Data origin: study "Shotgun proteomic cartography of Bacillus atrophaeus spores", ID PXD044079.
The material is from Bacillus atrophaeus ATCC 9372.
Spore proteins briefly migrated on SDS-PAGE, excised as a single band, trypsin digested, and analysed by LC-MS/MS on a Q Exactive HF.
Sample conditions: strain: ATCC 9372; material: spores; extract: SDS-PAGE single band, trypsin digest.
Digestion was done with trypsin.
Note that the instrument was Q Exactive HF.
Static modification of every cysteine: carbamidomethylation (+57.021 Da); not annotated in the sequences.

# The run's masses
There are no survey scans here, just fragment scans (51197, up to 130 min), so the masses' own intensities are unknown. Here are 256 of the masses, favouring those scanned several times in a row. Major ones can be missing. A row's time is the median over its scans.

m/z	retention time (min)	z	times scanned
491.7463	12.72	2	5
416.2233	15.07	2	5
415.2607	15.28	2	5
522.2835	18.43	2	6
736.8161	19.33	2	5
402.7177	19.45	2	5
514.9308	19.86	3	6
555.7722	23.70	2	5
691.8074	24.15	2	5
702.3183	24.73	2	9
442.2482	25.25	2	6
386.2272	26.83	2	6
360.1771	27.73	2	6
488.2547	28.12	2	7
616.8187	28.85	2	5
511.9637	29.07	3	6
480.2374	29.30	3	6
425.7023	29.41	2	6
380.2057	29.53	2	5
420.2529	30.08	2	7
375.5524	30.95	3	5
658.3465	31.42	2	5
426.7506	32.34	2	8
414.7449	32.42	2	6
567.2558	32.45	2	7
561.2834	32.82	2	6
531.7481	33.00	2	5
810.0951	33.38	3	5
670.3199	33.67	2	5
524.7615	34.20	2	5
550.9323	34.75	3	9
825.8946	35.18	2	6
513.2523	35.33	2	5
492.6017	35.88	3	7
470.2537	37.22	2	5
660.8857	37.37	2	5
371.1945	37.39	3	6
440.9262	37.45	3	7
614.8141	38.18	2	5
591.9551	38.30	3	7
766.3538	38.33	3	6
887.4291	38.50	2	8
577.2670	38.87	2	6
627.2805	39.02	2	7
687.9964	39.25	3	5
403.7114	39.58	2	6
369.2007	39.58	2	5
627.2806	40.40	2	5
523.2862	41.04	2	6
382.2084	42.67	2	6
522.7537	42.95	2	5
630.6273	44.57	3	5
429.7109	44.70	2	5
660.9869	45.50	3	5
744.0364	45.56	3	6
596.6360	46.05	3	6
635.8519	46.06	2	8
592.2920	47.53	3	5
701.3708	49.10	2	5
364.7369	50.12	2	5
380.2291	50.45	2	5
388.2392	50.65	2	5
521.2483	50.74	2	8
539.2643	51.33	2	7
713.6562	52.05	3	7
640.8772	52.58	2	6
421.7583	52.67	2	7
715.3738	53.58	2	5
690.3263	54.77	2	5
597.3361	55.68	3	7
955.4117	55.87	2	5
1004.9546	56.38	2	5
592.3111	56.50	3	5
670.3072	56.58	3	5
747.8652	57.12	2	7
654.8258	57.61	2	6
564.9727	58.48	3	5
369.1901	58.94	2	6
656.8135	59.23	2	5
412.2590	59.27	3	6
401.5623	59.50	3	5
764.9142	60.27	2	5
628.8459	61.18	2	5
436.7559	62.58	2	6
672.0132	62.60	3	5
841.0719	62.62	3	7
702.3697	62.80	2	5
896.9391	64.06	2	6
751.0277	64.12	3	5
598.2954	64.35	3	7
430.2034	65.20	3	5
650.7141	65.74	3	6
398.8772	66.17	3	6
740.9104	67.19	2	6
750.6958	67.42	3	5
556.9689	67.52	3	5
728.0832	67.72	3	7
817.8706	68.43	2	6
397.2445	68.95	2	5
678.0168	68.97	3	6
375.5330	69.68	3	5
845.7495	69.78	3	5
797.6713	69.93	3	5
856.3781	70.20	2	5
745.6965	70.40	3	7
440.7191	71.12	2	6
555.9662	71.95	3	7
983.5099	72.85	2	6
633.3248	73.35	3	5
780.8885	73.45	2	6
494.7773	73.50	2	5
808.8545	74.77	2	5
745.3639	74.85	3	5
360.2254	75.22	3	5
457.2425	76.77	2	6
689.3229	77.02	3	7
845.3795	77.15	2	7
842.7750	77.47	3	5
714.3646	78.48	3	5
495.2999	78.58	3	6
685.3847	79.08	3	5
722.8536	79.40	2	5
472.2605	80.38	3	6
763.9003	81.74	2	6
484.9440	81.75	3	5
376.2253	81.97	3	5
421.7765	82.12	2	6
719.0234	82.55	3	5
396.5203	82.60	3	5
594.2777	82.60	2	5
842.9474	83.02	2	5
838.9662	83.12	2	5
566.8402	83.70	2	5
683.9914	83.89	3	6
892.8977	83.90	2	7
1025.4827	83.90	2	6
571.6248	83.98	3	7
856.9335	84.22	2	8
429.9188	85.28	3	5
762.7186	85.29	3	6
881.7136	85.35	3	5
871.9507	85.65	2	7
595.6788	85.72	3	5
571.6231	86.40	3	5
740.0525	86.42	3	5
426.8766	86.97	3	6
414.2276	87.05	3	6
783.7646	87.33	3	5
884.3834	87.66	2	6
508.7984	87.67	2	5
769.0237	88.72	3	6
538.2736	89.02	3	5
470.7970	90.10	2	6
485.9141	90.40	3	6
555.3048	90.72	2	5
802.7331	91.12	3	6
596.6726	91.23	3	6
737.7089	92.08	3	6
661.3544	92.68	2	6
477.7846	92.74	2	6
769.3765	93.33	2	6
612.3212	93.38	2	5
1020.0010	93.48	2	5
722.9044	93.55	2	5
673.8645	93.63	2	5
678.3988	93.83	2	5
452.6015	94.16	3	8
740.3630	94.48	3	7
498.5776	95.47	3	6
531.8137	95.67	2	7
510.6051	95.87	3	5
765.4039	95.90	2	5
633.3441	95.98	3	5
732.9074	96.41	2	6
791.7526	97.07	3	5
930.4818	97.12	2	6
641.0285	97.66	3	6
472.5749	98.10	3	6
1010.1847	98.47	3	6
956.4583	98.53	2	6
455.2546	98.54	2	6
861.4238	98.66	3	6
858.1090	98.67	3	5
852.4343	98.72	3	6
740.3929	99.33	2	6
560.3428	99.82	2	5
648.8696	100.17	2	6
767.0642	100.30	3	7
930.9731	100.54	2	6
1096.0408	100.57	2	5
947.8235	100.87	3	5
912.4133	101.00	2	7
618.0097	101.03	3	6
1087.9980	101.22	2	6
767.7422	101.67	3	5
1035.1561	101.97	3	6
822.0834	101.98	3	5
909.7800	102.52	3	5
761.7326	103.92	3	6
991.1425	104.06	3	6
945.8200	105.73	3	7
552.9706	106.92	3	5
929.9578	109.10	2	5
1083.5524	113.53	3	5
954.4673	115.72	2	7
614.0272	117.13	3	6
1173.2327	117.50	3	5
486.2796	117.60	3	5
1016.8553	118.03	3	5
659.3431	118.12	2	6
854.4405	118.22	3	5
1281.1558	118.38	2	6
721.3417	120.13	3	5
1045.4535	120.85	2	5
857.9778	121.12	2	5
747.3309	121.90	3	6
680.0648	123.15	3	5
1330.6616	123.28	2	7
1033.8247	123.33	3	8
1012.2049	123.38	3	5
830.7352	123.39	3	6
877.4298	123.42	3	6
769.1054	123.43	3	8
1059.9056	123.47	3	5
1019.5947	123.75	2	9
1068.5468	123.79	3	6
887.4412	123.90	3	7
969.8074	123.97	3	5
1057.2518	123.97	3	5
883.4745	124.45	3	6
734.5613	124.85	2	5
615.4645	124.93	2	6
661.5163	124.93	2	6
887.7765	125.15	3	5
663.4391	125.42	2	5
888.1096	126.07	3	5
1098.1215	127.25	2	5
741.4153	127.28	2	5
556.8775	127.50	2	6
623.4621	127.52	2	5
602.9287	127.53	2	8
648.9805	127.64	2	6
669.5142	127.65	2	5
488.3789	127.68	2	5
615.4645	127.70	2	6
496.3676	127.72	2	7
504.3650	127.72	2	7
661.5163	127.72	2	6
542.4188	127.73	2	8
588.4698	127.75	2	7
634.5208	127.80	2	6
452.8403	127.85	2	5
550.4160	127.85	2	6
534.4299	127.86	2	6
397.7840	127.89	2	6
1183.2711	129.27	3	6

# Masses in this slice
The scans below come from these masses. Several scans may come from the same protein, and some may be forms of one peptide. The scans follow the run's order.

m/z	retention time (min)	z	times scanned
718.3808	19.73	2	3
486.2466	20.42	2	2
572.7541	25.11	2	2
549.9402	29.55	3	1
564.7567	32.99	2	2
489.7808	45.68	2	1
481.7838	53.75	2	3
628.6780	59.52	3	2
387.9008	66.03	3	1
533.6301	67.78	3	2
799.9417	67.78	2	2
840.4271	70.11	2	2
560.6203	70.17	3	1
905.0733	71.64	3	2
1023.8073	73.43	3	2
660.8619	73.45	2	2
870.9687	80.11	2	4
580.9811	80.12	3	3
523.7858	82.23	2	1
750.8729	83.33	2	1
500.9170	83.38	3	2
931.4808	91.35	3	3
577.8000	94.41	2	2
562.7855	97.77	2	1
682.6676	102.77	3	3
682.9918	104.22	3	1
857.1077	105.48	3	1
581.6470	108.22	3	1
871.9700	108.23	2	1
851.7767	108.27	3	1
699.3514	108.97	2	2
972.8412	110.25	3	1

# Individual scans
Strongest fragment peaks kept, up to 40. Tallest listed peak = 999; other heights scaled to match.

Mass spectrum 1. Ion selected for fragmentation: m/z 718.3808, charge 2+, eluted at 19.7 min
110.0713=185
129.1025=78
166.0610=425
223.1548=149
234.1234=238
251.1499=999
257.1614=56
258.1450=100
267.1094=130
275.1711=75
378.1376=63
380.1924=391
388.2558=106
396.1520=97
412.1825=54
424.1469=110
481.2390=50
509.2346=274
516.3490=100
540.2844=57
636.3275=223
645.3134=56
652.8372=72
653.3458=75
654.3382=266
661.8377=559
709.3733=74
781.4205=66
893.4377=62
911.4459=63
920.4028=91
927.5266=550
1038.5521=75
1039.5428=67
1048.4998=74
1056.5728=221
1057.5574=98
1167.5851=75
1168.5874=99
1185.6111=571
Peak assignments: 275.1711 y2; 388.2558 y3; 516.3490 y4; 927.5266 y8; 1056.5728 y9; 1185.6111 y10; 661.8377 y11^2+; 251.1499 b2; 380.1924 b3; 509.2346 b4; 920.4028 b8; 1048.4998 b9; 129.1025 y1-H2O; 257.1614 y2-H2O; 258.1450 y2-NH3; 1038.5521 y9-H2O; 1039.5428 y9-NH3; 1168.5874 y10-NH3; 652.8372 y11-H2O^2+; 636.3275 b11-H2O^2+; 223.1548 a2; 481.2390 a4; 709.3733 precursor-H2O^2+; 267.1094 internal HE; 378.1376 internal HEE-H2O; 396.1520 internal HEE; 412.1825 internal EPNA; 110.0713 imm. H
Plausible peptides: {"IHEEPNAEKLQK": "99%"}

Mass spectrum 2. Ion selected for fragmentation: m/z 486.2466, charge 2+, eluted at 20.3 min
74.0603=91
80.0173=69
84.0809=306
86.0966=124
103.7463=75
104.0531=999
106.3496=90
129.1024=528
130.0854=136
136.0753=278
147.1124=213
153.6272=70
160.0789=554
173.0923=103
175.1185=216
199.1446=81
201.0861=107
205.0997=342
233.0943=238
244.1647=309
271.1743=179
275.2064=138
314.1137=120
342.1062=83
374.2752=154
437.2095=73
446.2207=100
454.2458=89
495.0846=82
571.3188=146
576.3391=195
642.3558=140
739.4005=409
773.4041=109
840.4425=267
Peak assignments: 147.1124 y1; 275.2064 y2; 374.2752 y3; 576.3391 y5; 739.4005 y6; 840.4425 y7; 233.0943 b2; 129.1024 y1-H2O; 130.0854 y1-NH3; 205.0997 a2; 74.0603 imm. T; 84.0809 imm. K-NH3; 104.0531 imm. M; 136.0753 imm. Y
Plausible peptides: {"MTYSDVKK": "99%"}

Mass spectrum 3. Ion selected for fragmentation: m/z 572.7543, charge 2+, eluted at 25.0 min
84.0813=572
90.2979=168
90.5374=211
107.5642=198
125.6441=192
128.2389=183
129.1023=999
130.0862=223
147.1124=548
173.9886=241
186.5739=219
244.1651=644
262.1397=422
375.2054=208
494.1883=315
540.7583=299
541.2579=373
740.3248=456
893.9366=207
Peak assignments: 147.1124 y1; 262.1397 y2; 740.3248 y6; 129.1023 y1-H2O; 130.0862 y1-NH3; 541.2579 b5-CH4SO; 540.7583 precursor-CH4SO^2+; 84.0813 imm. K-NH3
Plausible peptides: {"M[Oxidation]EKEAFMDK": "90%"}

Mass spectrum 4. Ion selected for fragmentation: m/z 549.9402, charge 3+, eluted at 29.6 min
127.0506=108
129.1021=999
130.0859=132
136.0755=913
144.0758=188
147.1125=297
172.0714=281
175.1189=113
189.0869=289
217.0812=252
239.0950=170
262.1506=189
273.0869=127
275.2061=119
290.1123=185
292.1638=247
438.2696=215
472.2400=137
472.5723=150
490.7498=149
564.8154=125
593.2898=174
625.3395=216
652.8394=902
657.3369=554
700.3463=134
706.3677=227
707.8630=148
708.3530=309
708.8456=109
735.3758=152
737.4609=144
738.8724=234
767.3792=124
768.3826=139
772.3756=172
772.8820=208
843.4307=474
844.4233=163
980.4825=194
Peak assignments: 147.1125 y1; 275.2061 y2; 438.2696 y3; 737.4609 y6; 657.3369 y11^2+; 738.8724 y12^2+; 767.3792 y13^2+; 172.0714 b2; 129.1021 y1-H2O; 130.0859 y1-NH3; 625.3395 y11-CH4SO^2+; 144.0758 a2; 136.0755 imm. Y
Plausible peptides: {"NGYGEKDM[Oxidation]SVLYKK": "99%"}
Probably co-isolated: SEQPNIHHLTTESR [z=3] - 175.1189 y1; 217.0812 b2; 262.1506 y2; 593.2898 y5; 706.3677 y6; 843.4307 y7; 980.4825 y8

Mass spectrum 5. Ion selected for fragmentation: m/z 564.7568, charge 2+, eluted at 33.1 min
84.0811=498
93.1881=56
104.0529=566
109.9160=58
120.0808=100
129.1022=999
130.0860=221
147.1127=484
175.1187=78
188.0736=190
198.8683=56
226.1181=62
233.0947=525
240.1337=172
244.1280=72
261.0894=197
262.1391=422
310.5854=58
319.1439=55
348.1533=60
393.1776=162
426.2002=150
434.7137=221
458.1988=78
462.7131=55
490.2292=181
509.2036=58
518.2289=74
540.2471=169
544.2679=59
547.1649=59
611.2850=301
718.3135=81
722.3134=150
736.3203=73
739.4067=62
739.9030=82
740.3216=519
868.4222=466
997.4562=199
Relative to scan 3, the neutral mass is about 15.99 Da lighter. The peaks in common include that scan's y1, y2 and y6.
Peak assignments: 147.1127 y1; 262.1391 y2; 393.1776 y3; 540.2471 y4; 611.2850 y5; 740.3216 y6; 868.4222 y7; 434.7137 y7^2+; 997.4562 y8; 261.0894 b2; 518.2289 b4; 129.1022 y1-H2O; 130.0860 y1-NH3; 244.1280 y2-H2O; 722.3134 y6-H2O; 426.2002 y7-NH3^2+; 490.2292 y8-H2O^2+; 718.3135 b6-H2O; 233.0947 a2; 348.1533 internal EAF; 84.0811 imm. K-NH3; 104.0529 imm. M; 120.0808 imm. F
Plausible peptides: {"MEKEAFMDK": "99%"}

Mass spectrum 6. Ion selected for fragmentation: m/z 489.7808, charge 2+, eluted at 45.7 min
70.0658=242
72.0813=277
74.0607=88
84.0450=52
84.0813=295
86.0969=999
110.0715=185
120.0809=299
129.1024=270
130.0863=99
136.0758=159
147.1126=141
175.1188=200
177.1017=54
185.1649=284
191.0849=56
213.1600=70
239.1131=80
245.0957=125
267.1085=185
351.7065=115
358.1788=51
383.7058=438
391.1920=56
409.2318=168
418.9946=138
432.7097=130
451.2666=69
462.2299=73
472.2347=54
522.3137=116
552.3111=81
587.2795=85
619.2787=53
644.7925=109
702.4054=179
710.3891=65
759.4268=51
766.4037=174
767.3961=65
Peak assignments: 175.1188 y1; 409.2318 y3; 522.3137 y4; 766.4037 y6; 383.7058 y6^2+; 213.1600 b2; 702.4054 y6-CH4SO; 351.7065 y6-CH4SO^2+; 185.1649 a2; 245.0957 internal PM[Oxidation]; 358.1788 internal IPM[Oxidation]; 70.0658 imm. P; 72.0813 imm. V; 86.0969 imm. L/I; 110.0715 imm. H
Plausible peptides: {"VIPM[Oxidation]IPHR": "99%"}

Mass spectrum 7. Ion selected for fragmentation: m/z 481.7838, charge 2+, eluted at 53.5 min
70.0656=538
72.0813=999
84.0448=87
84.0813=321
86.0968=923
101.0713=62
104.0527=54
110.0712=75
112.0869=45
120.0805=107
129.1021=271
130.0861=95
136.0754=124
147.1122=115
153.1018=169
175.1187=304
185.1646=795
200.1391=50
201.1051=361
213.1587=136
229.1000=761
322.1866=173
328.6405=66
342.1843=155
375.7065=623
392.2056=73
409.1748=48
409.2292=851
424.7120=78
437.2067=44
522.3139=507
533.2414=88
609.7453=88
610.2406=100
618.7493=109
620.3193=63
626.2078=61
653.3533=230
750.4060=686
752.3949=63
Against scan 6, the neutral mass is about 15.99 Da lighter. Recurring here: scan 6's b2, y1, y3 and y4. Shifted by that mass, divided by the ion's charge: scan 6's y6 to 750.4060, y6^2+ to 375.7065.
Peak assignments: 175.1187 y1; 409.2292 y3; 522.3139 y4; 653.3533 y5; 750.4060 y6; 375.7065 y6^2+; 213.1587 b2; 392.2056 y3-NH3; 185.1646 a2; 201.1051 internal PM-CO; 229.1000 internal PM; 342.1843 internal IPM; 70.0656 imm. P; 72.0813 imm. V; 86.0968 imm. L/I; 104.0527 imm. M; 110.0712 imm. H; 112.0869 imm. R-NH3
Plausible peptides: {"VIPMIPHR": "99%"}

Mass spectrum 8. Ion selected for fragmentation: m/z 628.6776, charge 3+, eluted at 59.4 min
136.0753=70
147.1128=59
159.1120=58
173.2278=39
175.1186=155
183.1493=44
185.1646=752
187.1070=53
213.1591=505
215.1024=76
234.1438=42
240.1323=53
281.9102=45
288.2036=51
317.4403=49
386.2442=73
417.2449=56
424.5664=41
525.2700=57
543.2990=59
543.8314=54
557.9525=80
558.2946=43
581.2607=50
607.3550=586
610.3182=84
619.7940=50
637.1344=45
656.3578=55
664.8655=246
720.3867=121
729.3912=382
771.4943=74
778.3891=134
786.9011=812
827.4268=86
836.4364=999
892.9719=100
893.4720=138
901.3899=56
Peak assignments: 175.1186 y1; 386.2442 y6^2+; 607.3550 y11^2+; 664.8655 y12^2+; 729.3912 y13^2+; 786.9011 y14^2+; 836.4364 y15^2+; 892.9719 y16^2+; 213.1591 b2; 656.3578 y12-NH3^2+; 720.3867 y13-H2O^2+; 778.3891 y14-NH3^2+; 827.4268 y15-H2O^2+; 185.1646 a2; 187.1070 internal VD-CO; 215.1024 internal VD; 893.4720 y16^2+ iso1
Plausible peptides: {"VLVDEDGAAKDVVIRER": "99%"}

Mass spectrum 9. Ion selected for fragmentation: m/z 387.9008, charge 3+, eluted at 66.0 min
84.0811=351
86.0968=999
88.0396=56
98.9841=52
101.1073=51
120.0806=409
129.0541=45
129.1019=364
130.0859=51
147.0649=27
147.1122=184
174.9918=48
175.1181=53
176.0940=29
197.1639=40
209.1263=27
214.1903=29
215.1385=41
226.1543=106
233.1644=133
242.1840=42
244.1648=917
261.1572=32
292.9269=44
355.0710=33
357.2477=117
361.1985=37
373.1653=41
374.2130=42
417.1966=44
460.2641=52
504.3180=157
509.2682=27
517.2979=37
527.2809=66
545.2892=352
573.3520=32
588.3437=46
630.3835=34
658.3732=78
Peak assignments: 147.1122 y1; 244.1648 y2; 357.2477 y3; 504.3180 y4; 517.2979 y9^2+; 242.1840 b2; 545.2892 b5; 658.3732 b6; 129.1019 y1-H2O; 130.0859 y1-NH3; 226.1543 y2-H2O; 527.2809 b5-H2O; 101.1073 a1; 214.1903 a2; 630.3835 a6; 215.1385 internal IT; 233.1644 internal IF-CO; 261.1572 internal IF; 417.1966 internal ITSD; 84.0811 imm. K-NH3; 86.0968 imm. L/I; 88.0396 imm. D; 120.0806 imm. F
Plausible peptides: {"KITSDIFIPK": "99%"}

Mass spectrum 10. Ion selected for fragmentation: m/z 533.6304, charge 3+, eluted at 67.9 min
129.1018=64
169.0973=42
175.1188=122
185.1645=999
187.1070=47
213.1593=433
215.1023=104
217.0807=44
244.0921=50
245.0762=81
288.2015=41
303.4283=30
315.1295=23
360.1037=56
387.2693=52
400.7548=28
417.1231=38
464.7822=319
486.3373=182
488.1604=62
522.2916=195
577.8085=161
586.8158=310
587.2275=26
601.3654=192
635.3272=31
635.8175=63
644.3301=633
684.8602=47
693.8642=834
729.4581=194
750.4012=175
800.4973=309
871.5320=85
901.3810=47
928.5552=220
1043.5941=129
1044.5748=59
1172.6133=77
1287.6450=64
Compared with scan 8, the neutral mass is about 285.14 Da lighter. The peaks in common include scan 8's b2 and y1. Shifted by that mass, divided by the ion's charge: that scan's y11^2+ to 464.7822 (y9^2+ here), y12^2+ to 522.2916 (y10^2+ here), y13^2+ to 586.8158 (y11^2+ here), y14^2+ to 644.3301 (y12^2+ here), y15^2+ to 693.8642 (y13^2+ here).
Peak assignments: 175.1188 y1; 288.2015 y2; 387.2693 y3; 486.3373 y4; 601.3654 y5; 729.4581 y6; 800.4973 y7; 400.7548 y7^2+; 871.5320 y8; 928.5552 y9; 464.7822 y9^2+; 1043.5941 y10; 522.2916 y10^2+; 1172.6133 y11; 586.8158 y11^2+; 1287.6450 y12; 644.3301 y12^2+; 693.8642 y13^2+; 750.4012 y14^2+; 213.1593 b2; 577.8085 y11-H2O^2+; 635.3272 y12-H2O^2+; 635.8175 y12-NH3^2+; 684.8602 y13-H2O^2+; 185.1645 a2; 187.1070 internal VD-CO; 215.1023 internal VD; 217.0807 internal DE-CO; 244.0921 internal DGA; 245.0762 internal DE; 315.1295 internal DGAA; 360.1037 internal DED; 417.1231 internal DEDG
Plausible peptides: {"VLVDEDGAAKDVVIR": "99%"}

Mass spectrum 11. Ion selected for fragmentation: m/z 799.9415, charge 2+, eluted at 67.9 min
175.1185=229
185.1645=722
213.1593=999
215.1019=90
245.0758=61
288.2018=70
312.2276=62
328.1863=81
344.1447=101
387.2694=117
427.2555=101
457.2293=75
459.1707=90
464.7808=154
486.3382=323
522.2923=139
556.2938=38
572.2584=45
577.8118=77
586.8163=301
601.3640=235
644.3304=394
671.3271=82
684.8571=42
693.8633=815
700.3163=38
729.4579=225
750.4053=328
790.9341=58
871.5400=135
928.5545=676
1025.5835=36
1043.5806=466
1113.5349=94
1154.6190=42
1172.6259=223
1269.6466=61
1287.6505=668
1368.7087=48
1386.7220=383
Same neutral mass as scan 10, at another charge and at about the same time. Recurring here: scan 10's y10, y10^2+, y11, y11^2+, y12, y12^2+, y13^2+ and y14^2+.
Peak assignments: 175.1185 y1; 288.2018 y2; 387.2694 y3; 486.3382 y4; 601.3640 y5; 729.4579 y6; 871.5400 y8; 928.5545 y9; 464.7808 y9^2+; 1043.5806 y10; 522.2923 y10^2+; 1172.6259 y11; 586.8163 y11^2+; 1287.6505 y12; 644.3304 y12^2+; 1386.7220 y13; 693.8633 y13^2+; 750.4053 y14^2+; 213.1593 b2; 312.2276 b3; 427.2555 b4; 556.2938 b5; 671.3271 b6; 1113.5349 b11; 1154.6190 y11-H2O; 577.8118 y11-H2O^2+; 1269.6466 y12-H2O; 1368.7087 y13-H2O; 684.8571 y13-H2O^2+; 185.1645 a2; 790.9341 precursor-H2O^2+; 215.1019 internal VD; 245.0758 internal DE; 328.1863 internal LVD; 344.1447 internal VDE; 457.2293 internal LVDE; 459.1707 internal VDED
Plausible peptides: {"VLVDEDGAAKDVVIR": "99%"}

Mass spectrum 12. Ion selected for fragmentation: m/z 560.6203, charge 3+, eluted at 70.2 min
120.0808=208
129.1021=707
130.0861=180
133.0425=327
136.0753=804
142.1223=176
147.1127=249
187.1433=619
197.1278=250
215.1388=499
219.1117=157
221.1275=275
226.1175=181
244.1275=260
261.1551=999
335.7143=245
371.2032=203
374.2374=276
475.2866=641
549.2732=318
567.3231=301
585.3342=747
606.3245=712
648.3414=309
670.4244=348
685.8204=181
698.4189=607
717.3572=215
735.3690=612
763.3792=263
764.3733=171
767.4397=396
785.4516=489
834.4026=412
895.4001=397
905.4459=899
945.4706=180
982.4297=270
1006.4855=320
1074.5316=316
Peak assignments: 147.1127 y1; 261.1551 y2; 374.2374 y3; 475.2866 y4; 606.3245 y5; 735.3690 y6; 895.4001 y7; 982.4297 y8; 371.2032 b3; 585.3342 b5; 698.4189 b6; 785.4516 b7; 1074.5316 b9; 129.1021 y1-H2O; 130.0861 y1-NH3; 244.1275 y2-NH3; 717.3572 y6-H2O; 567.3231 b5-H2O; 767.4397 b7-H2O; 670.4244 a6; 187.1433 internal LT-CO; 197.1278 internal LT-H2O; 215.1388 internal LT; 133.0425 imm. C(cam)
Plausible peptides: {"VDRLTLSCEMTINK": "99%"}

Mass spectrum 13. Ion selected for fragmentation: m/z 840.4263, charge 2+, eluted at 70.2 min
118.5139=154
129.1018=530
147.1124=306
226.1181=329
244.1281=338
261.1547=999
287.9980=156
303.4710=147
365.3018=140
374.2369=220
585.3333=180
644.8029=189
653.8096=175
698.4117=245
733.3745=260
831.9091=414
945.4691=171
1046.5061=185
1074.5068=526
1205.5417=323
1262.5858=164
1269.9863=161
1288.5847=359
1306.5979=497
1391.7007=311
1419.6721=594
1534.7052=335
Same neutral mass as scan 12, at another charge and at about the same time. The peaks in common include that scan's b5, b6, y1, y2 and y3.
Peak assignments: 147.1124 y1; 261.1547 y2; 374.2369 y3; 733.3745 y12^2+; 585.3333 b5; 698.4117 b6; 945.4691 b8; 1074.5068 b9; 1205.5417 b10; 1306.5979 b11; 653.8096 b11^2+; 1419.6721 b12; 129.1018 y1-H2O; 244.1281 y2-NH3; 1288.5847 b11-H2O; 644.8029 b11-H2O^2+; 831.9091 precursor-NH3^2+
Plausible peptides: {"VDRLTLSCEMTINK": "99%"}

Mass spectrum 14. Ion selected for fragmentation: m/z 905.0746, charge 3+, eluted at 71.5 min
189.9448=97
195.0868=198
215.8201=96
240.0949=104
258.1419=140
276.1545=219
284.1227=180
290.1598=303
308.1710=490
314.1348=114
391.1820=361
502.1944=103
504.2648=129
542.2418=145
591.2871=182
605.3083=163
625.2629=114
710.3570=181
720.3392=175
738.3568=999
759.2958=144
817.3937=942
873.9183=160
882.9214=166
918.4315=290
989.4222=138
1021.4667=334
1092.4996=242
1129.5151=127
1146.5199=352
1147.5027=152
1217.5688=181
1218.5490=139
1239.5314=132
Peak assignments: 276.1545 y2; 391.1820 y3; 504.2648 y4; 605.3083 y5; 720.3392 y6; 817.3937 y7; 918.4315 y8; 1146.5199 y10; 1217.5688 y11; 195.0868 b2; 308.1710 b3; 591.2871 b6; 738.3568 b7; 1021.4667 b10; 1092.4996 b11; 1239.5314 b12; 258.1419 y2-H2O; 1129.5151 y10-NH3; 290.1598 b3-H2O; 710.3570 a7; 284.1227 internal PGE; 314.1348 internal TPD; 502.1944 internal PGEAM[Oxidation]; 542.2418 internal PDTID
Plausible peptides: {"HGLPGEFPGEAM[Oxidation]EQANNTPDTIDEK": "99%"}

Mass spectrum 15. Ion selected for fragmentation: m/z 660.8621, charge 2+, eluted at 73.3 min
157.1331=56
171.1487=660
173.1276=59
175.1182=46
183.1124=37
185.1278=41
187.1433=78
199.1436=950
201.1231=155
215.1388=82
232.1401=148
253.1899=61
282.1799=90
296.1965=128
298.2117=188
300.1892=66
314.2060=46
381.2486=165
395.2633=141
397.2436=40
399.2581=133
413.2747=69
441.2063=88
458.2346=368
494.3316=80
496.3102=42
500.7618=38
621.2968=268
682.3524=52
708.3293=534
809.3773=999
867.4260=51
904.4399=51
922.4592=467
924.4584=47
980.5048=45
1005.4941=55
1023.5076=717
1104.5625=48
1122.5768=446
Peak assignments: 175.1182 y1; 232.1401 y2; 458.2346 y4; 621.2968 y5; 708.3293 y6; 809.3773 y7; 922.4592 y8; 1023.5076 y9; 1122.5768 y10; 199.1436 b2; 298.2117 b3; 399.2581 b4; 441.2063 y4-NH3; 1005.4941 y9-H2O; 1104.5625 y10-H2O; 381.2486 b4-H2O; 494.3316 b5-H2O; 171.1487 a2; 173.1276 internal VT-CO; 183.1124 internal VT-H2O; 187.1433 internal TL-CO; 201.1231 internal VT; 215.1388 internal TL; 282.1799 internal VVT-H2O; 296.1965 internal VTL-H2O; 300.1892 internal VVT; 314.2060 internal VTL; 413.2747 internal VVTL
Plausible peptides: {"VVVTLTSYPEGR": "99%"}

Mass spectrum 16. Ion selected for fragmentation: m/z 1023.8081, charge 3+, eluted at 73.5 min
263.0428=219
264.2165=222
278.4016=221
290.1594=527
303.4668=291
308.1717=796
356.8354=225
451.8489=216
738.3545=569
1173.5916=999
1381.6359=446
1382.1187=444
Relative to scan 14, the neutral mass is about 356.20 Da heavier. The peaks in common include scan 14's b3 and b7. Moved by the same mass: that scan's y7 to 1173.5916 (y10 here).
Peak assignments: 1173.5916 y10; 1381.6359 y25^2+; 308.1717 b3; 738.3545 b7; 290.1594 b3-H2O
Plausible peptides: {"HGLPGEFPGEAM[Oxidation]EQANNTPDTIDEKDLK": "60%", "none of these": "40%"}

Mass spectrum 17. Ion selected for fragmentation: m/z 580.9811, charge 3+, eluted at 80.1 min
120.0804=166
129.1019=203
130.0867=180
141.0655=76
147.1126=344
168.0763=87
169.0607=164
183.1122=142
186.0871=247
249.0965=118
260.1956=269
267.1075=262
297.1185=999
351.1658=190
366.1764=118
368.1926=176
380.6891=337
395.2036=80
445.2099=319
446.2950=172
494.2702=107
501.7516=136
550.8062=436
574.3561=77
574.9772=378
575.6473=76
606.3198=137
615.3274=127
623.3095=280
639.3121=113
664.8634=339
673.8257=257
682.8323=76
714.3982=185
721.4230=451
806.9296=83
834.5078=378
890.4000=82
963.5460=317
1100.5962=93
Peak assignments: 147.1126 y1; 260.1956 y2; 446.2950 y4; 574.3561 y5; 721.4230 y6; 834.5078 y7; 963.5460 y8; 1100.5962 y9; 550.8062 y9^2+; 615.3274 y10^2+; 664.8634 y11^2+; 714.3982 y12^2+; 806.9296 y14^2+; 186.0871 b2; 129.1019 y1-H2O; 130.0867 y1-NH3; 606.3198 y10-H2O^2+; 168.0763 b2-H2O; 169.0607 b2-NH3; 297.1185 b3-NH3; 395.2036 b4-H2O; 494.2702 b5-H2O; 623.3095 b6-H2O; 380.6891 b7-H2O^2+; 890.4000 b8-NH3; 445.2099 b8-H2O^2+; 501.7516 b9-H2O^2+; 639.3121 b11-H2O^2+; 682.8323 b12-H2O^2+; 574.9772 precursor-H2O^3+; 249.0965 internal EH-H2O; 267.1075 internal EH; 366.1764 internal VEH; 120.0804 imm. F
Plausible peptides: {"QGQVVEHEIFQSVIK": "99%"}

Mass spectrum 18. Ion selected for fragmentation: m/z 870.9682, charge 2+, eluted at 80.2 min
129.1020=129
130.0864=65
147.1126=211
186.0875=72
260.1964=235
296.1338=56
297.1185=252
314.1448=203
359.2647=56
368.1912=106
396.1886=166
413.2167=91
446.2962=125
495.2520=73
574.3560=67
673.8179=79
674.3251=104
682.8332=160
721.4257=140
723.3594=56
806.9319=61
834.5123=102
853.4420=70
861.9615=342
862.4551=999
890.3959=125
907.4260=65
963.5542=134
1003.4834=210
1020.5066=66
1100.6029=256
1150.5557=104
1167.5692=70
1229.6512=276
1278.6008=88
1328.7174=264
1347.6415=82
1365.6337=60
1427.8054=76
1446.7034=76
The same neutral mass as scan 17, at another charge and at about the same time. The peaks in common include that scan's y2, y4, y5, y6, y7, y8, y9 and y14^2+.
Peak assignments: 147.1126 y1; 260.1964 y2; 359.2647 y3; 446.2962 y4; 574.3560 y5; 721.4257 y6; 834.5123 y7; 963.5542 y8; 1100.6029 y9; 1229.6512 y10; 1328.7174 y11; 1427.8054 y12; 806.9319 y14^2+; 186.0875 b2; 314.1448 b3; 413.2167 b4; 907.4260 b8; 1020.5066 b9; 1167.5692 b10; 129.1020 y1-H2O; 130.0864 y1-NH3; 296.1338 b3-H2O; 297.1185 b3-NH3; 396.1886 b4-NH3; 495.2520 b5-NH3; 890.3959 b8-NH3; 1003.4834 b9-NH3; 1150.5557 b10-NH3; 1278.6008 b11-NH3; 1365.6337 b12-NH3; 682.8332 b12-H2O^2+; 861.9615 precursor-H2O^2+; 862.4551 precursor-NH3^2+
Plausible peptides: {"QGQVVEHEIFQSVIK": "99%"}

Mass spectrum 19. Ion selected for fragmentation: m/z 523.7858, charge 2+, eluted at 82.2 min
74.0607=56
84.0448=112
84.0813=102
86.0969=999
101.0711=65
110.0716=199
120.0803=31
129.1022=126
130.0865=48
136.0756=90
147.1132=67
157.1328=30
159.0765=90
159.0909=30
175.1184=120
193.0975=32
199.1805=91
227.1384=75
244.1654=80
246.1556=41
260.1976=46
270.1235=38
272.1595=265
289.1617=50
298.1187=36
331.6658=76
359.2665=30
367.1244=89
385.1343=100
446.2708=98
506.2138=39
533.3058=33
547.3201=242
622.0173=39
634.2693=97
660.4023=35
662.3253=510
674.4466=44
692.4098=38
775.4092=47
Peak assignments: 175.1184 y1; 289.1617 y2; 662.3253 y5; 331.6658 y5^2+; 775.4092 y6; 159.0765 b2; 272.1595 b3; 244.1654 a3; 84.0448 imm. E-H2O; 86.0969 imm. L/I; 120.0803 imm. F
Plausible peptides: {"SALIPFENR": "98%"}

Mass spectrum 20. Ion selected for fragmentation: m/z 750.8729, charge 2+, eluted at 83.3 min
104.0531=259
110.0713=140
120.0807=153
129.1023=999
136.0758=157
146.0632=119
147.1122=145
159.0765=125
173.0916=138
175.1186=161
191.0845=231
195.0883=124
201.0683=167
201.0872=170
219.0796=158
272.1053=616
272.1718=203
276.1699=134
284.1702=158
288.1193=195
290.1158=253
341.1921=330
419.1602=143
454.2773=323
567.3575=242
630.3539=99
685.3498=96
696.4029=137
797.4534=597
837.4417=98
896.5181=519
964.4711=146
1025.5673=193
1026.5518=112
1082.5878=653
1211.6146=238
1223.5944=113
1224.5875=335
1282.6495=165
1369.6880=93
Peak assignments: 147.1122 y1; 284.1702 y2; 341.1921 y3; 454.2773 y4; 567.3575 y5; 696.4029 y6; 797.4534 y7; 896.5181 y8; 1025.5673 y9; 1082.5878 y10; 1211.6146 y11; 1282.6495 y12; 1369.6880 y13; 685.3498 y13^2+; 219.0796 b2; 290.1158 b3; 419.1602 b4; 129.1023 y1-H2O; 201.0683 b2-H2O; 272.1053 b3-H2O; 191.0845 a2; 159.0765 internal SA; 173.0916 internal AE-CO; 195.0883 internal GH; 201.0872 internal AE; 288.1193 internal SAE; 104.0531 imm. M; 110.0713 imm. H
Plausible peptides: {"MSAEGEVTEILGHK": "99%"}

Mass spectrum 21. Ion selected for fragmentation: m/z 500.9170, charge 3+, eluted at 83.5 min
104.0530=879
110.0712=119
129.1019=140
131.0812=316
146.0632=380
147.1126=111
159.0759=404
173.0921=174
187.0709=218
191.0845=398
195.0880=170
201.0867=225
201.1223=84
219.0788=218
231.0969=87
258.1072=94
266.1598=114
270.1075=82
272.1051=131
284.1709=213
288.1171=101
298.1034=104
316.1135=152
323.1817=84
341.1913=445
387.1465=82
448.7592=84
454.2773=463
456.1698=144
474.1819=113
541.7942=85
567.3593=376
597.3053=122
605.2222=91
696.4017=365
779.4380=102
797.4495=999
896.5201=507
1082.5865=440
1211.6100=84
Same neutral mass as scan 20, at another charge and at about the same time. Shared peaks include that scan's y2, y3, y4, y5, y6, y7, y8 and y10.
Peak assignments: 147.1126 y1; 284.1709 y2; 341.1913 y3; 454.2773 y4; 567.3593 y5; 696.4017 y6; 797.4495 y7; 896.5201 y8; 448.7592 y8^2+; 1082.5865 y10; 541.7942 y10^2+; 219.0788 b2; 605.2222 b6; 129.1019 y1-H2O; 266.1598 y2-H2O; 323.1817 y3-H2O; 779.4380 y7-H2O; 597.3053 y11-H2O^2+; 272.1051 b3-H2O; 191.0845 a2; 131.0812 internal SA-CO; 159.0759 internal SA; 173.0921 internal AE-CO; 187.0709 internal EG; 195.0880 internal GH; 201.0867 internal AE; 201.1223 internal VT; 231.0969 internal TE; 258.1072 internal AEG; 270.1075 internal SAE-H2O; 288.1171 internal SAE; 298.1034 internal EGE-H2O; 316.1135 internal EGE; 104.0530 imm. M; 110.0712 imm. H
Plausible peptides: {"MSAEGEVTEILGHK": "99%"}

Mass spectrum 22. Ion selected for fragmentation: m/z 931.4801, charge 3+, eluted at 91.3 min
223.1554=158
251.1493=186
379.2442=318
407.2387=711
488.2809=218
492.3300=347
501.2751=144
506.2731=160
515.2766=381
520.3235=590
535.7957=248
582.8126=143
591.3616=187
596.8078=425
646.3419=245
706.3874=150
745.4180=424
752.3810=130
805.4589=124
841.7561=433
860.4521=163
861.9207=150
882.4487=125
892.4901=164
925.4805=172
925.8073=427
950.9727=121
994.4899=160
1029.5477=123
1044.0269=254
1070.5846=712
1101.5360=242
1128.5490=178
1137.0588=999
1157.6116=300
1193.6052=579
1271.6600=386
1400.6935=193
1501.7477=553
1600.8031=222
Peak assignments: 488.2809 y4; 745.4180 y6; 860.4521 y7; 1070.5846 y9; 535.7957 y9^2+; 1157.6116 y10; 1271.6600 y11; 1400.6935 y12; 1501.7477 y13; 1600.8031 y14; 882.4487 y15^2+; 950.9727 y16^2+; 994.4899 y17^2+; 1044.0269 y18^2+; 1101.5360 y19^2+; 1137.0588 y20^2+; 1193.6052 y21^2+; 841.7561 y22^3+; 407.2387 b4; 520.3235 b5; 591.3616 b6; 706.3874 b7; 805.4589 b8; 892.4901 b9; 1029.5477 b10; 515.2766 b10^2+; 596.8078 b11^2+; 646.3419 b12^2+; 861.9207 b16^2+; 1128.5490 y20-NH3^2+; 506.2731 b10-H2O^2+; 752.3810 b14-H2O^2+; 379.2442 a4; 492.3300 a5; 925.4805 precursor-H2O^3+; 925.8073 precursor-NH3^3+; 223.1554 internal HI-CO; 251.1493 internal HI
Plausible peptides: {"LGVHIADVSHYVTENSPIDKEALER": "99%"}

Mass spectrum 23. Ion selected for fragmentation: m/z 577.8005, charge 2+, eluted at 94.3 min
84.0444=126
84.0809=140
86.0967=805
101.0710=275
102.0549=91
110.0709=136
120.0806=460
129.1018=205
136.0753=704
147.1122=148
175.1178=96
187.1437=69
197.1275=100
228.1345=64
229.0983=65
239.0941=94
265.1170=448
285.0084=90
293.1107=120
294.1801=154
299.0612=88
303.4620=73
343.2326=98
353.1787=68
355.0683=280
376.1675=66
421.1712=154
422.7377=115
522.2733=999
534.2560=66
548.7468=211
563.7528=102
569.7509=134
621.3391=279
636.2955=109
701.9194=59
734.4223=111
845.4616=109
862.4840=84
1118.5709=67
Peak assignments: 147.1122 y1; 294.1801 y2; 522.2733 y4; 621.3391 y5; 734.4223 y6; 862.4840 y7; 293.1107 b2; 421.1712 b3; 534.2560 b4; 129.1018 y1-H2O; 845.4616 y7-NH3; 265.1170 a2; 197.1275 internal VP; 229.0983 internal PM; 376.1675 internal PMF; 84.0444 imm. E-H2O; 84.0809 imm. K-NH3; 86.0967 imm. L/I; 101.0710 imm. Q; 102.0549 imm. E; 120.0806 imm. F; 136.0753 imm. Y
Plausible peptides: {"YEQLVPMFK": "99%"}

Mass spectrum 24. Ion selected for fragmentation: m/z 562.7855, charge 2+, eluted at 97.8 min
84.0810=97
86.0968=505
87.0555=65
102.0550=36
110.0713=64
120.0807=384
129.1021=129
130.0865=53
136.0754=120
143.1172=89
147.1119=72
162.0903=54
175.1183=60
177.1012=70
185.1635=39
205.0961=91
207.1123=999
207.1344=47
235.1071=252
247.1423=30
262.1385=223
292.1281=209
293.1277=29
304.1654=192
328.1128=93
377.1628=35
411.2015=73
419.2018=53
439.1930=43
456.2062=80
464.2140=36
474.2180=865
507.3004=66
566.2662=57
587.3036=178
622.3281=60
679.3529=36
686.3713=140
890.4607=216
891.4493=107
Peak assignments: 147.1119 y1; 262.1385 y2; 377.1628 y3; 474.2180 y4; 587.3036 y5; 686.3713 y6; 890.4607 y8; 235.1071 b2; 292.1281 b3; 439.1930 b4; 129.1021 y1-H2O; 130.0865 y1-NH3; 456.2062 y4-H2O; 207.1123 a2; 411.2015 a4; 177.1012 internal FG-CO; 205.0961 internal FG; 247.1423 internal FV; 304.1654 internal GFV; 328.1128 internal PDD; 84.0810 imm. K-NH3; 86.0968 imm. L/I; 120.0807 imm. F
Plausible peptides: {"SFGFVIPDDK": "99%"}
Probably co-isolated: RFDFLGTDIDFGKR [z=3] - 175.1183 y1; 419.2018 b3; 507.3004 y4; 566.2662 b4; 622.3281 y5; 679.3529 b5

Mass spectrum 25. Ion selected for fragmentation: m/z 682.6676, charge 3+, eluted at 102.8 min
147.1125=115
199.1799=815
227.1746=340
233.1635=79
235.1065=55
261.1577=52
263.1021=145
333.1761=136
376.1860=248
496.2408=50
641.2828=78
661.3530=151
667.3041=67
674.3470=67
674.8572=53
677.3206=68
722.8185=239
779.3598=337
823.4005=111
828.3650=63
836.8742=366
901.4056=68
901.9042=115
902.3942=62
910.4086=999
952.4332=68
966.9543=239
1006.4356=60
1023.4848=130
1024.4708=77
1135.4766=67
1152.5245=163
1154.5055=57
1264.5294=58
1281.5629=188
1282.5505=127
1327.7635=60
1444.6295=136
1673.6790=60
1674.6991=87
Peak assignments: 147.1125 y1; 333.1761 y3; 496.2408 y4; 667.3041 y6; 823.4005 y7; 1152.5245 y10; 1281.5629 y11; 641.2828 y11^2+; 1444.6295 y12; 722.8185 y12^2+; 779.3598 y13^2+; 836.8742 y14^2+; 910.4086 y15^2+; 966.9543 y16^2+; 227.1746 b2; 1264.5294 y11-NH3; 828.3650 y14-NH3^2+; 901.4056 y15-H2O^2+; 199.1799 a2; 1023.4848 precursor^2+; 233.1635 internal LF-CO; 235.1065 internal FD-CO; 261.1577 internal LF; 263.1021 internal FD; 376.1860 internal LFD; 901.9042 y15-H2O^2+ iso1
Plausible peptides: {"ILFDLYEEAERNGYGEK": "99%"}

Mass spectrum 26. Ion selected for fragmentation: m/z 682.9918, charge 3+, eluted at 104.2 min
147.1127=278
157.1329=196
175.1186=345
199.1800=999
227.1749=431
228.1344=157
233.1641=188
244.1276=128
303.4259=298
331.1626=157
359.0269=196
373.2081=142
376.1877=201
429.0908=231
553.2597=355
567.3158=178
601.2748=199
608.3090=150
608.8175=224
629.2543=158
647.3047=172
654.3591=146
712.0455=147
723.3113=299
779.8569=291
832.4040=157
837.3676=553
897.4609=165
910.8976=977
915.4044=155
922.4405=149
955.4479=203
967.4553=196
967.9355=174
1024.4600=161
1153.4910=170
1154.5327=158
Relative to scan 25, this peptide measures about 0.97 Da heavier. The peaks in common include that scan's b2 and y1. Shifted by that mass, divided by the ion's charge: scan 25's y12^2+ to 723.3113, y13^2+ to 779.8569, y14^2+ to 837.3676, y15^2+ to 910.8976, y16^2+ to 967.4553.
Peak assignments: 147.1127 y1; 553.2597 y5; 1024.4600 y9; 723.3113 y12^2+; 779.8569 y13^2+; 837.3676 y14^2+; 910.8976 y15^2+; 967.4553 y16^2+; 227.1749 b2; 199.1800 a2; 376.1877 internal LFD
Plausible peptides: {"ILFDLYEEAERN[Deamidated]GYGEK": "95%"}

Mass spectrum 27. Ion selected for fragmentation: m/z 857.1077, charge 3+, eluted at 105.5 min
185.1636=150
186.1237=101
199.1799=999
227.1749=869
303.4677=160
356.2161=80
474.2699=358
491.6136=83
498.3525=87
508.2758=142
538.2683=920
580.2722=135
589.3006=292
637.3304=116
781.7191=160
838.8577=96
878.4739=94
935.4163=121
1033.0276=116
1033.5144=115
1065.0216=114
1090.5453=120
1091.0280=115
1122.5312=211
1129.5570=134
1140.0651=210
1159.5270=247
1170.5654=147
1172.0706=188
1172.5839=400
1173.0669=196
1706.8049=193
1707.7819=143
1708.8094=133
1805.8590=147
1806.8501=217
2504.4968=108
Peak assignments: 538.2683 y4; 637.3304 y5; 878.4739 y7; 1170.5654 y9; 1065.0216 y17^2+; 1122.5312 y18^2+; 1172.0706 y19^2+; 781.7191 y19^3+; 227.1749 b2; 474.2699 y4-CH4SO; 1033.0276 y17-CH4SO^2+; 1140.0651 y19-CH4SO^2+; 1129.5570 b19-H2O^2+; 199.1799 a2
Plausible peptides: {"ILVDDDEELKTKYEQLVPM[Oxidation]FK": "90%"}

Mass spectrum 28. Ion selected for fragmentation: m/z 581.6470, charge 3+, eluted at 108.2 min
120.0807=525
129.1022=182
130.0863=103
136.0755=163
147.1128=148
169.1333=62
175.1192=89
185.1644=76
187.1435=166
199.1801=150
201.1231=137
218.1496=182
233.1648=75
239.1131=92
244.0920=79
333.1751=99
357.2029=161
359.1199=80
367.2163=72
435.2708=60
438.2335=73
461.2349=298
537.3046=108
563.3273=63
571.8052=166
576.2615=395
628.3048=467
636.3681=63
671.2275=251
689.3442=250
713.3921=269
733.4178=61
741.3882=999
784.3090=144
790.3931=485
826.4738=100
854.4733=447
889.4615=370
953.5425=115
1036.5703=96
Peak assignments: 147.1128 y1; 218.1496 y2; 333.1751 y3; 461.2349 y5; 576.2615 y6; 689.3442 y7; 790.3931 y8; 889.4615 y9; 628.3048 b5; 741.3882 b6; 854.4733 b7; 953.5425 b8; 129.1022 y1-H2O; 130.0863 y1-NH3; 1036.5703 b9-H2O; 201.1231 a2; 713.3921 a6; 826.4738 a7; 244.0920 internal DQ; 359.1199 internal DGAD
Plausible peptides: {"DLRDQIIVTIDGADAK": "99%"}

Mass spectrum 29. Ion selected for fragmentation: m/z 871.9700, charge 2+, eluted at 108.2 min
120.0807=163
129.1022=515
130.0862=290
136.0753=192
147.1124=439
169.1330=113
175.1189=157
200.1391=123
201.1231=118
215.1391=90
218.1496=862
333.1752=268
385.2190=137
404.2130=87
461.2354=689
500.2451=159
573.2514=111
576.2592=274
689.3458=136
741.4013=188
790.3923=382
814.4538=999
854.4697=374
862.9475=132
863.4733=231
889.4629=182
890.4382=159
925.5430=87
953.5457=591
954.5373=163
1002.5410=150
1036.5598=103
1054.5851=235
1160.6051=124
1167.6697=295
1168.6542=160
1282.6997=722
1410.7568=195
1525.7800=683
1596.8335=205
The same neutral mass as scan 28, at another charge and at about the same time. The peaks in common include scan 28's y1, y2, y3, y5, y6, y7, y8 and y9.
Peak assignments: 147.1124 y1; 218.1496 y2; 333.1752 y3; 404.2130 y4; 461.2354 y5; 576.2592 y6; 689.3458 y7; 790.3923 y8; 889.4629 y9; 1002.5410 y10; 814.4538 y15^2+; 385.2190 b3; 500.2451 b4; 854.4697 b7; 953.5457 b8; 1054.5851 b9; 1167.6697 b10; 1282.6997 b11; 1410.7568 b13; 1525.7800 b14; 1596.8335 b15; 129.1022 y1-H2O; 130.0862 y1-NH3; 200.1391 y2-H2O; 201.1231 a2; 925.5430 a8; 215.1391 internal TI
Plausible peptides: {"DLRDQIIVTIDGADAK": "99%"}

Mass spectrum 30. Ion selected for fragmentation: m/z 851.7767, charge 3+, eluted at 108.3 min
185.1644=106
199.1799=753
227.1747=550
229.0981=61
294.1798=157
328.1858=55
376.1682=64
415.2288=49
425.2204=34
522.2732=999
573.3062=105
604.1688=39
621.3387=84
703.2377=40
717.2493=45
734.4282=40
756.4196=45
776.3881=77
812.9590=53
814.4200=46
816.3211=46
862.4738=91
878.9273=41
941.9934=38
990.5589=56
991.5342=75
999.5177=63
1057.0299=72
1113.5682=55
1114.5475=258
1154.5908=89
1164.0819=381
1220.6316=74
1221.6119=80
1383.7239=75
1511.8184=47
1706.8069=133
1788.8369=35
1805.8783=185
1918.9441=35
Compared with scan 27, this peptide measures about 15.99 Da lighter. The peaks in common include scan 27's b2. Shifted by that mass, divided by the ion's charge: scan 27's y4 to 522.2732, y5 to 621.3387, y7 to 862.4738, y9 to 1154.5908, y17^2+ to 1057.0299.
Peak assignments: 294.1798 y2; 425.2204 y3; 522.2732 y4; 621.3387 y5; 734.4282 y6; 862.4738 y7; 991.5342 y8; 1154.5908 y9; 1383.7239 y11; 1511.8184 y12; 756.4196 y12^2+; 812.9590 y13^2+; 941.9934 y15^2+; 999.5177 y16^2+; 1057.0299 y17^2+; 1114.5475 y18^2+; 1164.0819 y19^2+; 776.3881 y19^3+; 1220.6316 y20^2+; 227.1747 b2; 199.1799 a2; 229.0981 internal PM; 328.1858 internal LVD; 376.1682 internal PMF
Plausible peptides: {"ILVDDDEELKTKYEQLVPMFK": "99%"}

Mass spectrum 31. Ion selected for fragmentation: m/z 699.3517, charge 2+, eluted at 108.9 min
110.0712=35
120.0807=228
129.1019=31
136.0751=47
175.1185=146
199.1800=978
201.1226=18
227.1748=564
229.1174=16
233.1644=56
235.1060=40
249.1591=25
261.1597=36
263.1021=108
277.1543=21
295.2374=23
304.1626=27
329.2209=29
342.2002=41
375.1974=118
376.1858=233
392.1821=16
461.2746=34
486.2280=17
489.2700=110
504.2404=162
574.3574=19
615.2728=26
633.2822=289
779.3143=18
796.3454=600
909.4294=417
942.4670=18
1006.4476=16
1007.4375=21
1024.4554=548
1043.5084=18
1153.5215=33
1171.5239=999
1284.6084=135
Relative to scan 25, the neutral mass is about 648.29 Da lighter. Shared peaks include scan 25's b2. Shifted by that mass: that scan's y10 to 504.2404 (y4 here), y11 to 633.2822 (y5 here), y12 to 796.3454 (y6 here).
Peak assignments: 175.1185 y1; 304.1626 y2; 375.1974 y3; 504.2404 y4; 633.2822 y5; 796.3454 y6; 909.4294 y7; 1024.4554 y8; 1171.5239 y9; 1284.6084 y10; 227.1748 b2; 489.2700 b4; 486.2280 y4-H2O; 615.2728 y5-H2O; 779.3143 y6-NH3; 1006.4476 y8-H2O; 1007.4375 y8-NH3; 1153.5215 y9-H2O; 199.1800 a2; 461.2746 a4; 201.1226 internal DL-CO; 229.1174 internal DL; 233.1644 internal LF-CO; 235.1060 internal FD-CO; 249.1591 internal LY-CO; 261.1597 internal LF; 263.1021 internal FD; 277.1543 internal LY; 376.1858 internal LFD; 392.1821 internal DLY; 120.0807 imm. F; 136.0751 imm. Y
Plausible peptides: {"ILFDLYEEAER": "99%"}

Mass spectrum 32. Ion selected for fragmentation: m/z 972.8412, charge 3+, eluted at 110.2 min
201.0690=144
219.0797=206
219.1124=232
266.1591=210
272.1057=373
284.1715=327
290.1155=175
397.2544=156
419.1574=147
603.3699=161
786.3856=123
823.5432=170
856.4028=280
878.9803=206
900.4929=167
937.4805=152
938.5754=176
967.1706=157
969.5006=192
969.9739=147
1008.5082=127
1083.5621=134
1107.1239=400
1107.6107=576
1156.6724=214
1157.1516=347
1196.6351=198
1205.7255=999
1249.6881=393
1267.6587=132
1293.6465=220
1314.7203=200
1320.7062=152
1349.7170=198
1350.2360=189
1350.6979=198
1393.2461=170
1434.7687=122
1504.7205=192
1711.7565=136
Against scan 20, this peptide measures about 1415.77 Da heavier. Shared peaks include scan 20's b2, b3, b4 and y2. Shifted by that mass, divided by the ion's charge: scan 20's y13^2+ to 1393.2461 (y26^2+ here).
Peak assignments: 284.1715 y2; 397.2544 y3; 823.5432 y7; 938.5754 y8; 1205.7255 y11; 603.3699 y11^2+; 1434.7687 y13; 878.9803 y16^2+; 1107.1239 y20^2+; 1156.6724 y21^2+; 1249.6881 y23^2+; 1349.7170 y25^2+; 1393.2461 y26^2+; 219.0797 b2; 290.1155 b3; 419.1574 b4; 856.4028 b16^2+; 266.1591 y2-H2O; 201.0690 b2-H2O; 272.1057 b3-H2O; 967.1706 precursor-NH3^3+
Plausible peptides: {"MSAEGEVTEILGHKNDPGIDILSIIHK": "99%"}

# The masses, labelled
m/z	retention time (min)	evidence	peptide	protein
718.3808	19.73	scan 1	IHEEPNAEKLQK	rnr
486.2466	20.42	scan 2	MTYSDVKK	rnr
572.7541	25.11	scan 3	M[Oxidation]EKEAFMDK	rnr
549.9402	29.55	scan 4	NGYGEKDM[Oxidation]SVLYKK	3-hydroxyisobutyrate dehydrogenase (A0ABM5LUM6)
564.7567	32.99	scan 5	MEKEAFMDK	rnr
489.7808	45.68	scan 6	VIPM[Oxidation]IPHR	rnr
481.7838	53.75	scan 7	VIPMIPHR	rnr
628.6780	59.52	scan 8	VLVDEDGAAKDVVIRER	rnr
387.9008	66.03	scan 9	KITSDIFIPK	rnr
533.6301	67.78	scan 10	VLVDEDGAAKDVVIR	rnr
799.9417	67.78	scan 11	VLVDEDGAAKDVVIR	rnr
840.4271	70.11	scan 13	VDRLTLSCEMTINK	rnr
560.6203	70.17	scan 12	VDRLTLSCEMTINK	rnr
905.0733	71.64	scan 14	HGLPGEFPGEAM[Oxidation]EQANNTPDTIDEK	rnr
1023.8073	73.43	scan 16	HGLPGEFPGEAM[Oxidation]EQANNTPDTIDEKDLK (uncertain)	rnr, if the peptide is right
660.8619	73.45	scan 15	VVVTLTSYPEGR	rnr
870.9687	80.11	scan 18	QGQVVEHEIFQSVIK	rnr
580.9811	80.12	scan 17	QGQVVEHEIFQSVIK	rnr
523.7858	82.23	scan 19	SALIPFENR	IolR (A0ABM5M347)
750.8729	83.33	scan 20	MSAEGEVTEILGHK	rnr
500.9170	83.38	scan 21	MSAEGEVTEILGHK	rnr
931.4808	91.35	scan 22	LGVHIADVSHYVTENSPIDKEALER	rnr
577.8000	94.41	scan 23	YEQLVPMFK	rnr
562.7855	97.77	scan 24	SFGFVIPDDK	rnr
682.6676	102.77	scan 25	ILFDLYEEAERNGYGEK	3-hydroxyisobutyrate dehydrogenase (A0ABM5LUM6)
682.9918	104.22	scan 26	ILFDLYEEAERN[Deamidated]GYGEK	3-hydroxyisobutyrate dehydrogenase (A0ABM5LUM6)
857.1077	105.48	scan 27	ILVDDDEELKTKYEQLVPM[Oxidation]FK	rnr
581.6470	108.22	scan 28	DLRDQIIVTIDGADAK	rnr
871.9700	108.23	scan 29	DLRDQIIVTIDGADAK	rnr
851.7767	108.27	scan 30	ILVDDDEELKTKYEQLVPMFK	rnr
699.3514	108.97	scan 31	ILFDLYEEAER	3-hydroxyisobutyrate dehydrogenase (A0ABM5LUM6)
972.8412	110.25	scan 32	MSAEGEVTEILGHKNDPGIDILSIIHK	rnr

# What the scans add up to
- Scans 1, 2, 3, 5, 6, 7, 8, 9, 10, 11, 12, 13, 14, 15, 17, 18, 20, 21, 22, 23, 24, 27, 28, 29, 30 and 32: 18 peptides of Ribonuclease R (rnr, A0ABM5M0Y5). These scans cover residues 1-9, 149-168, 180-243, 250-265, 283-307, 317-324, 336-364, 369-397, 425-441 and 474-485 of its 779 residues. Scan 16 may belong here too.
- Scans 4, 25, 26 and 31: 3 peptides of 3-hydroxyisobutyrate dehydrogenase (BATR1942_02815, A0ABM5LUM6). These scans cover residues 262-286 of its 294 residues.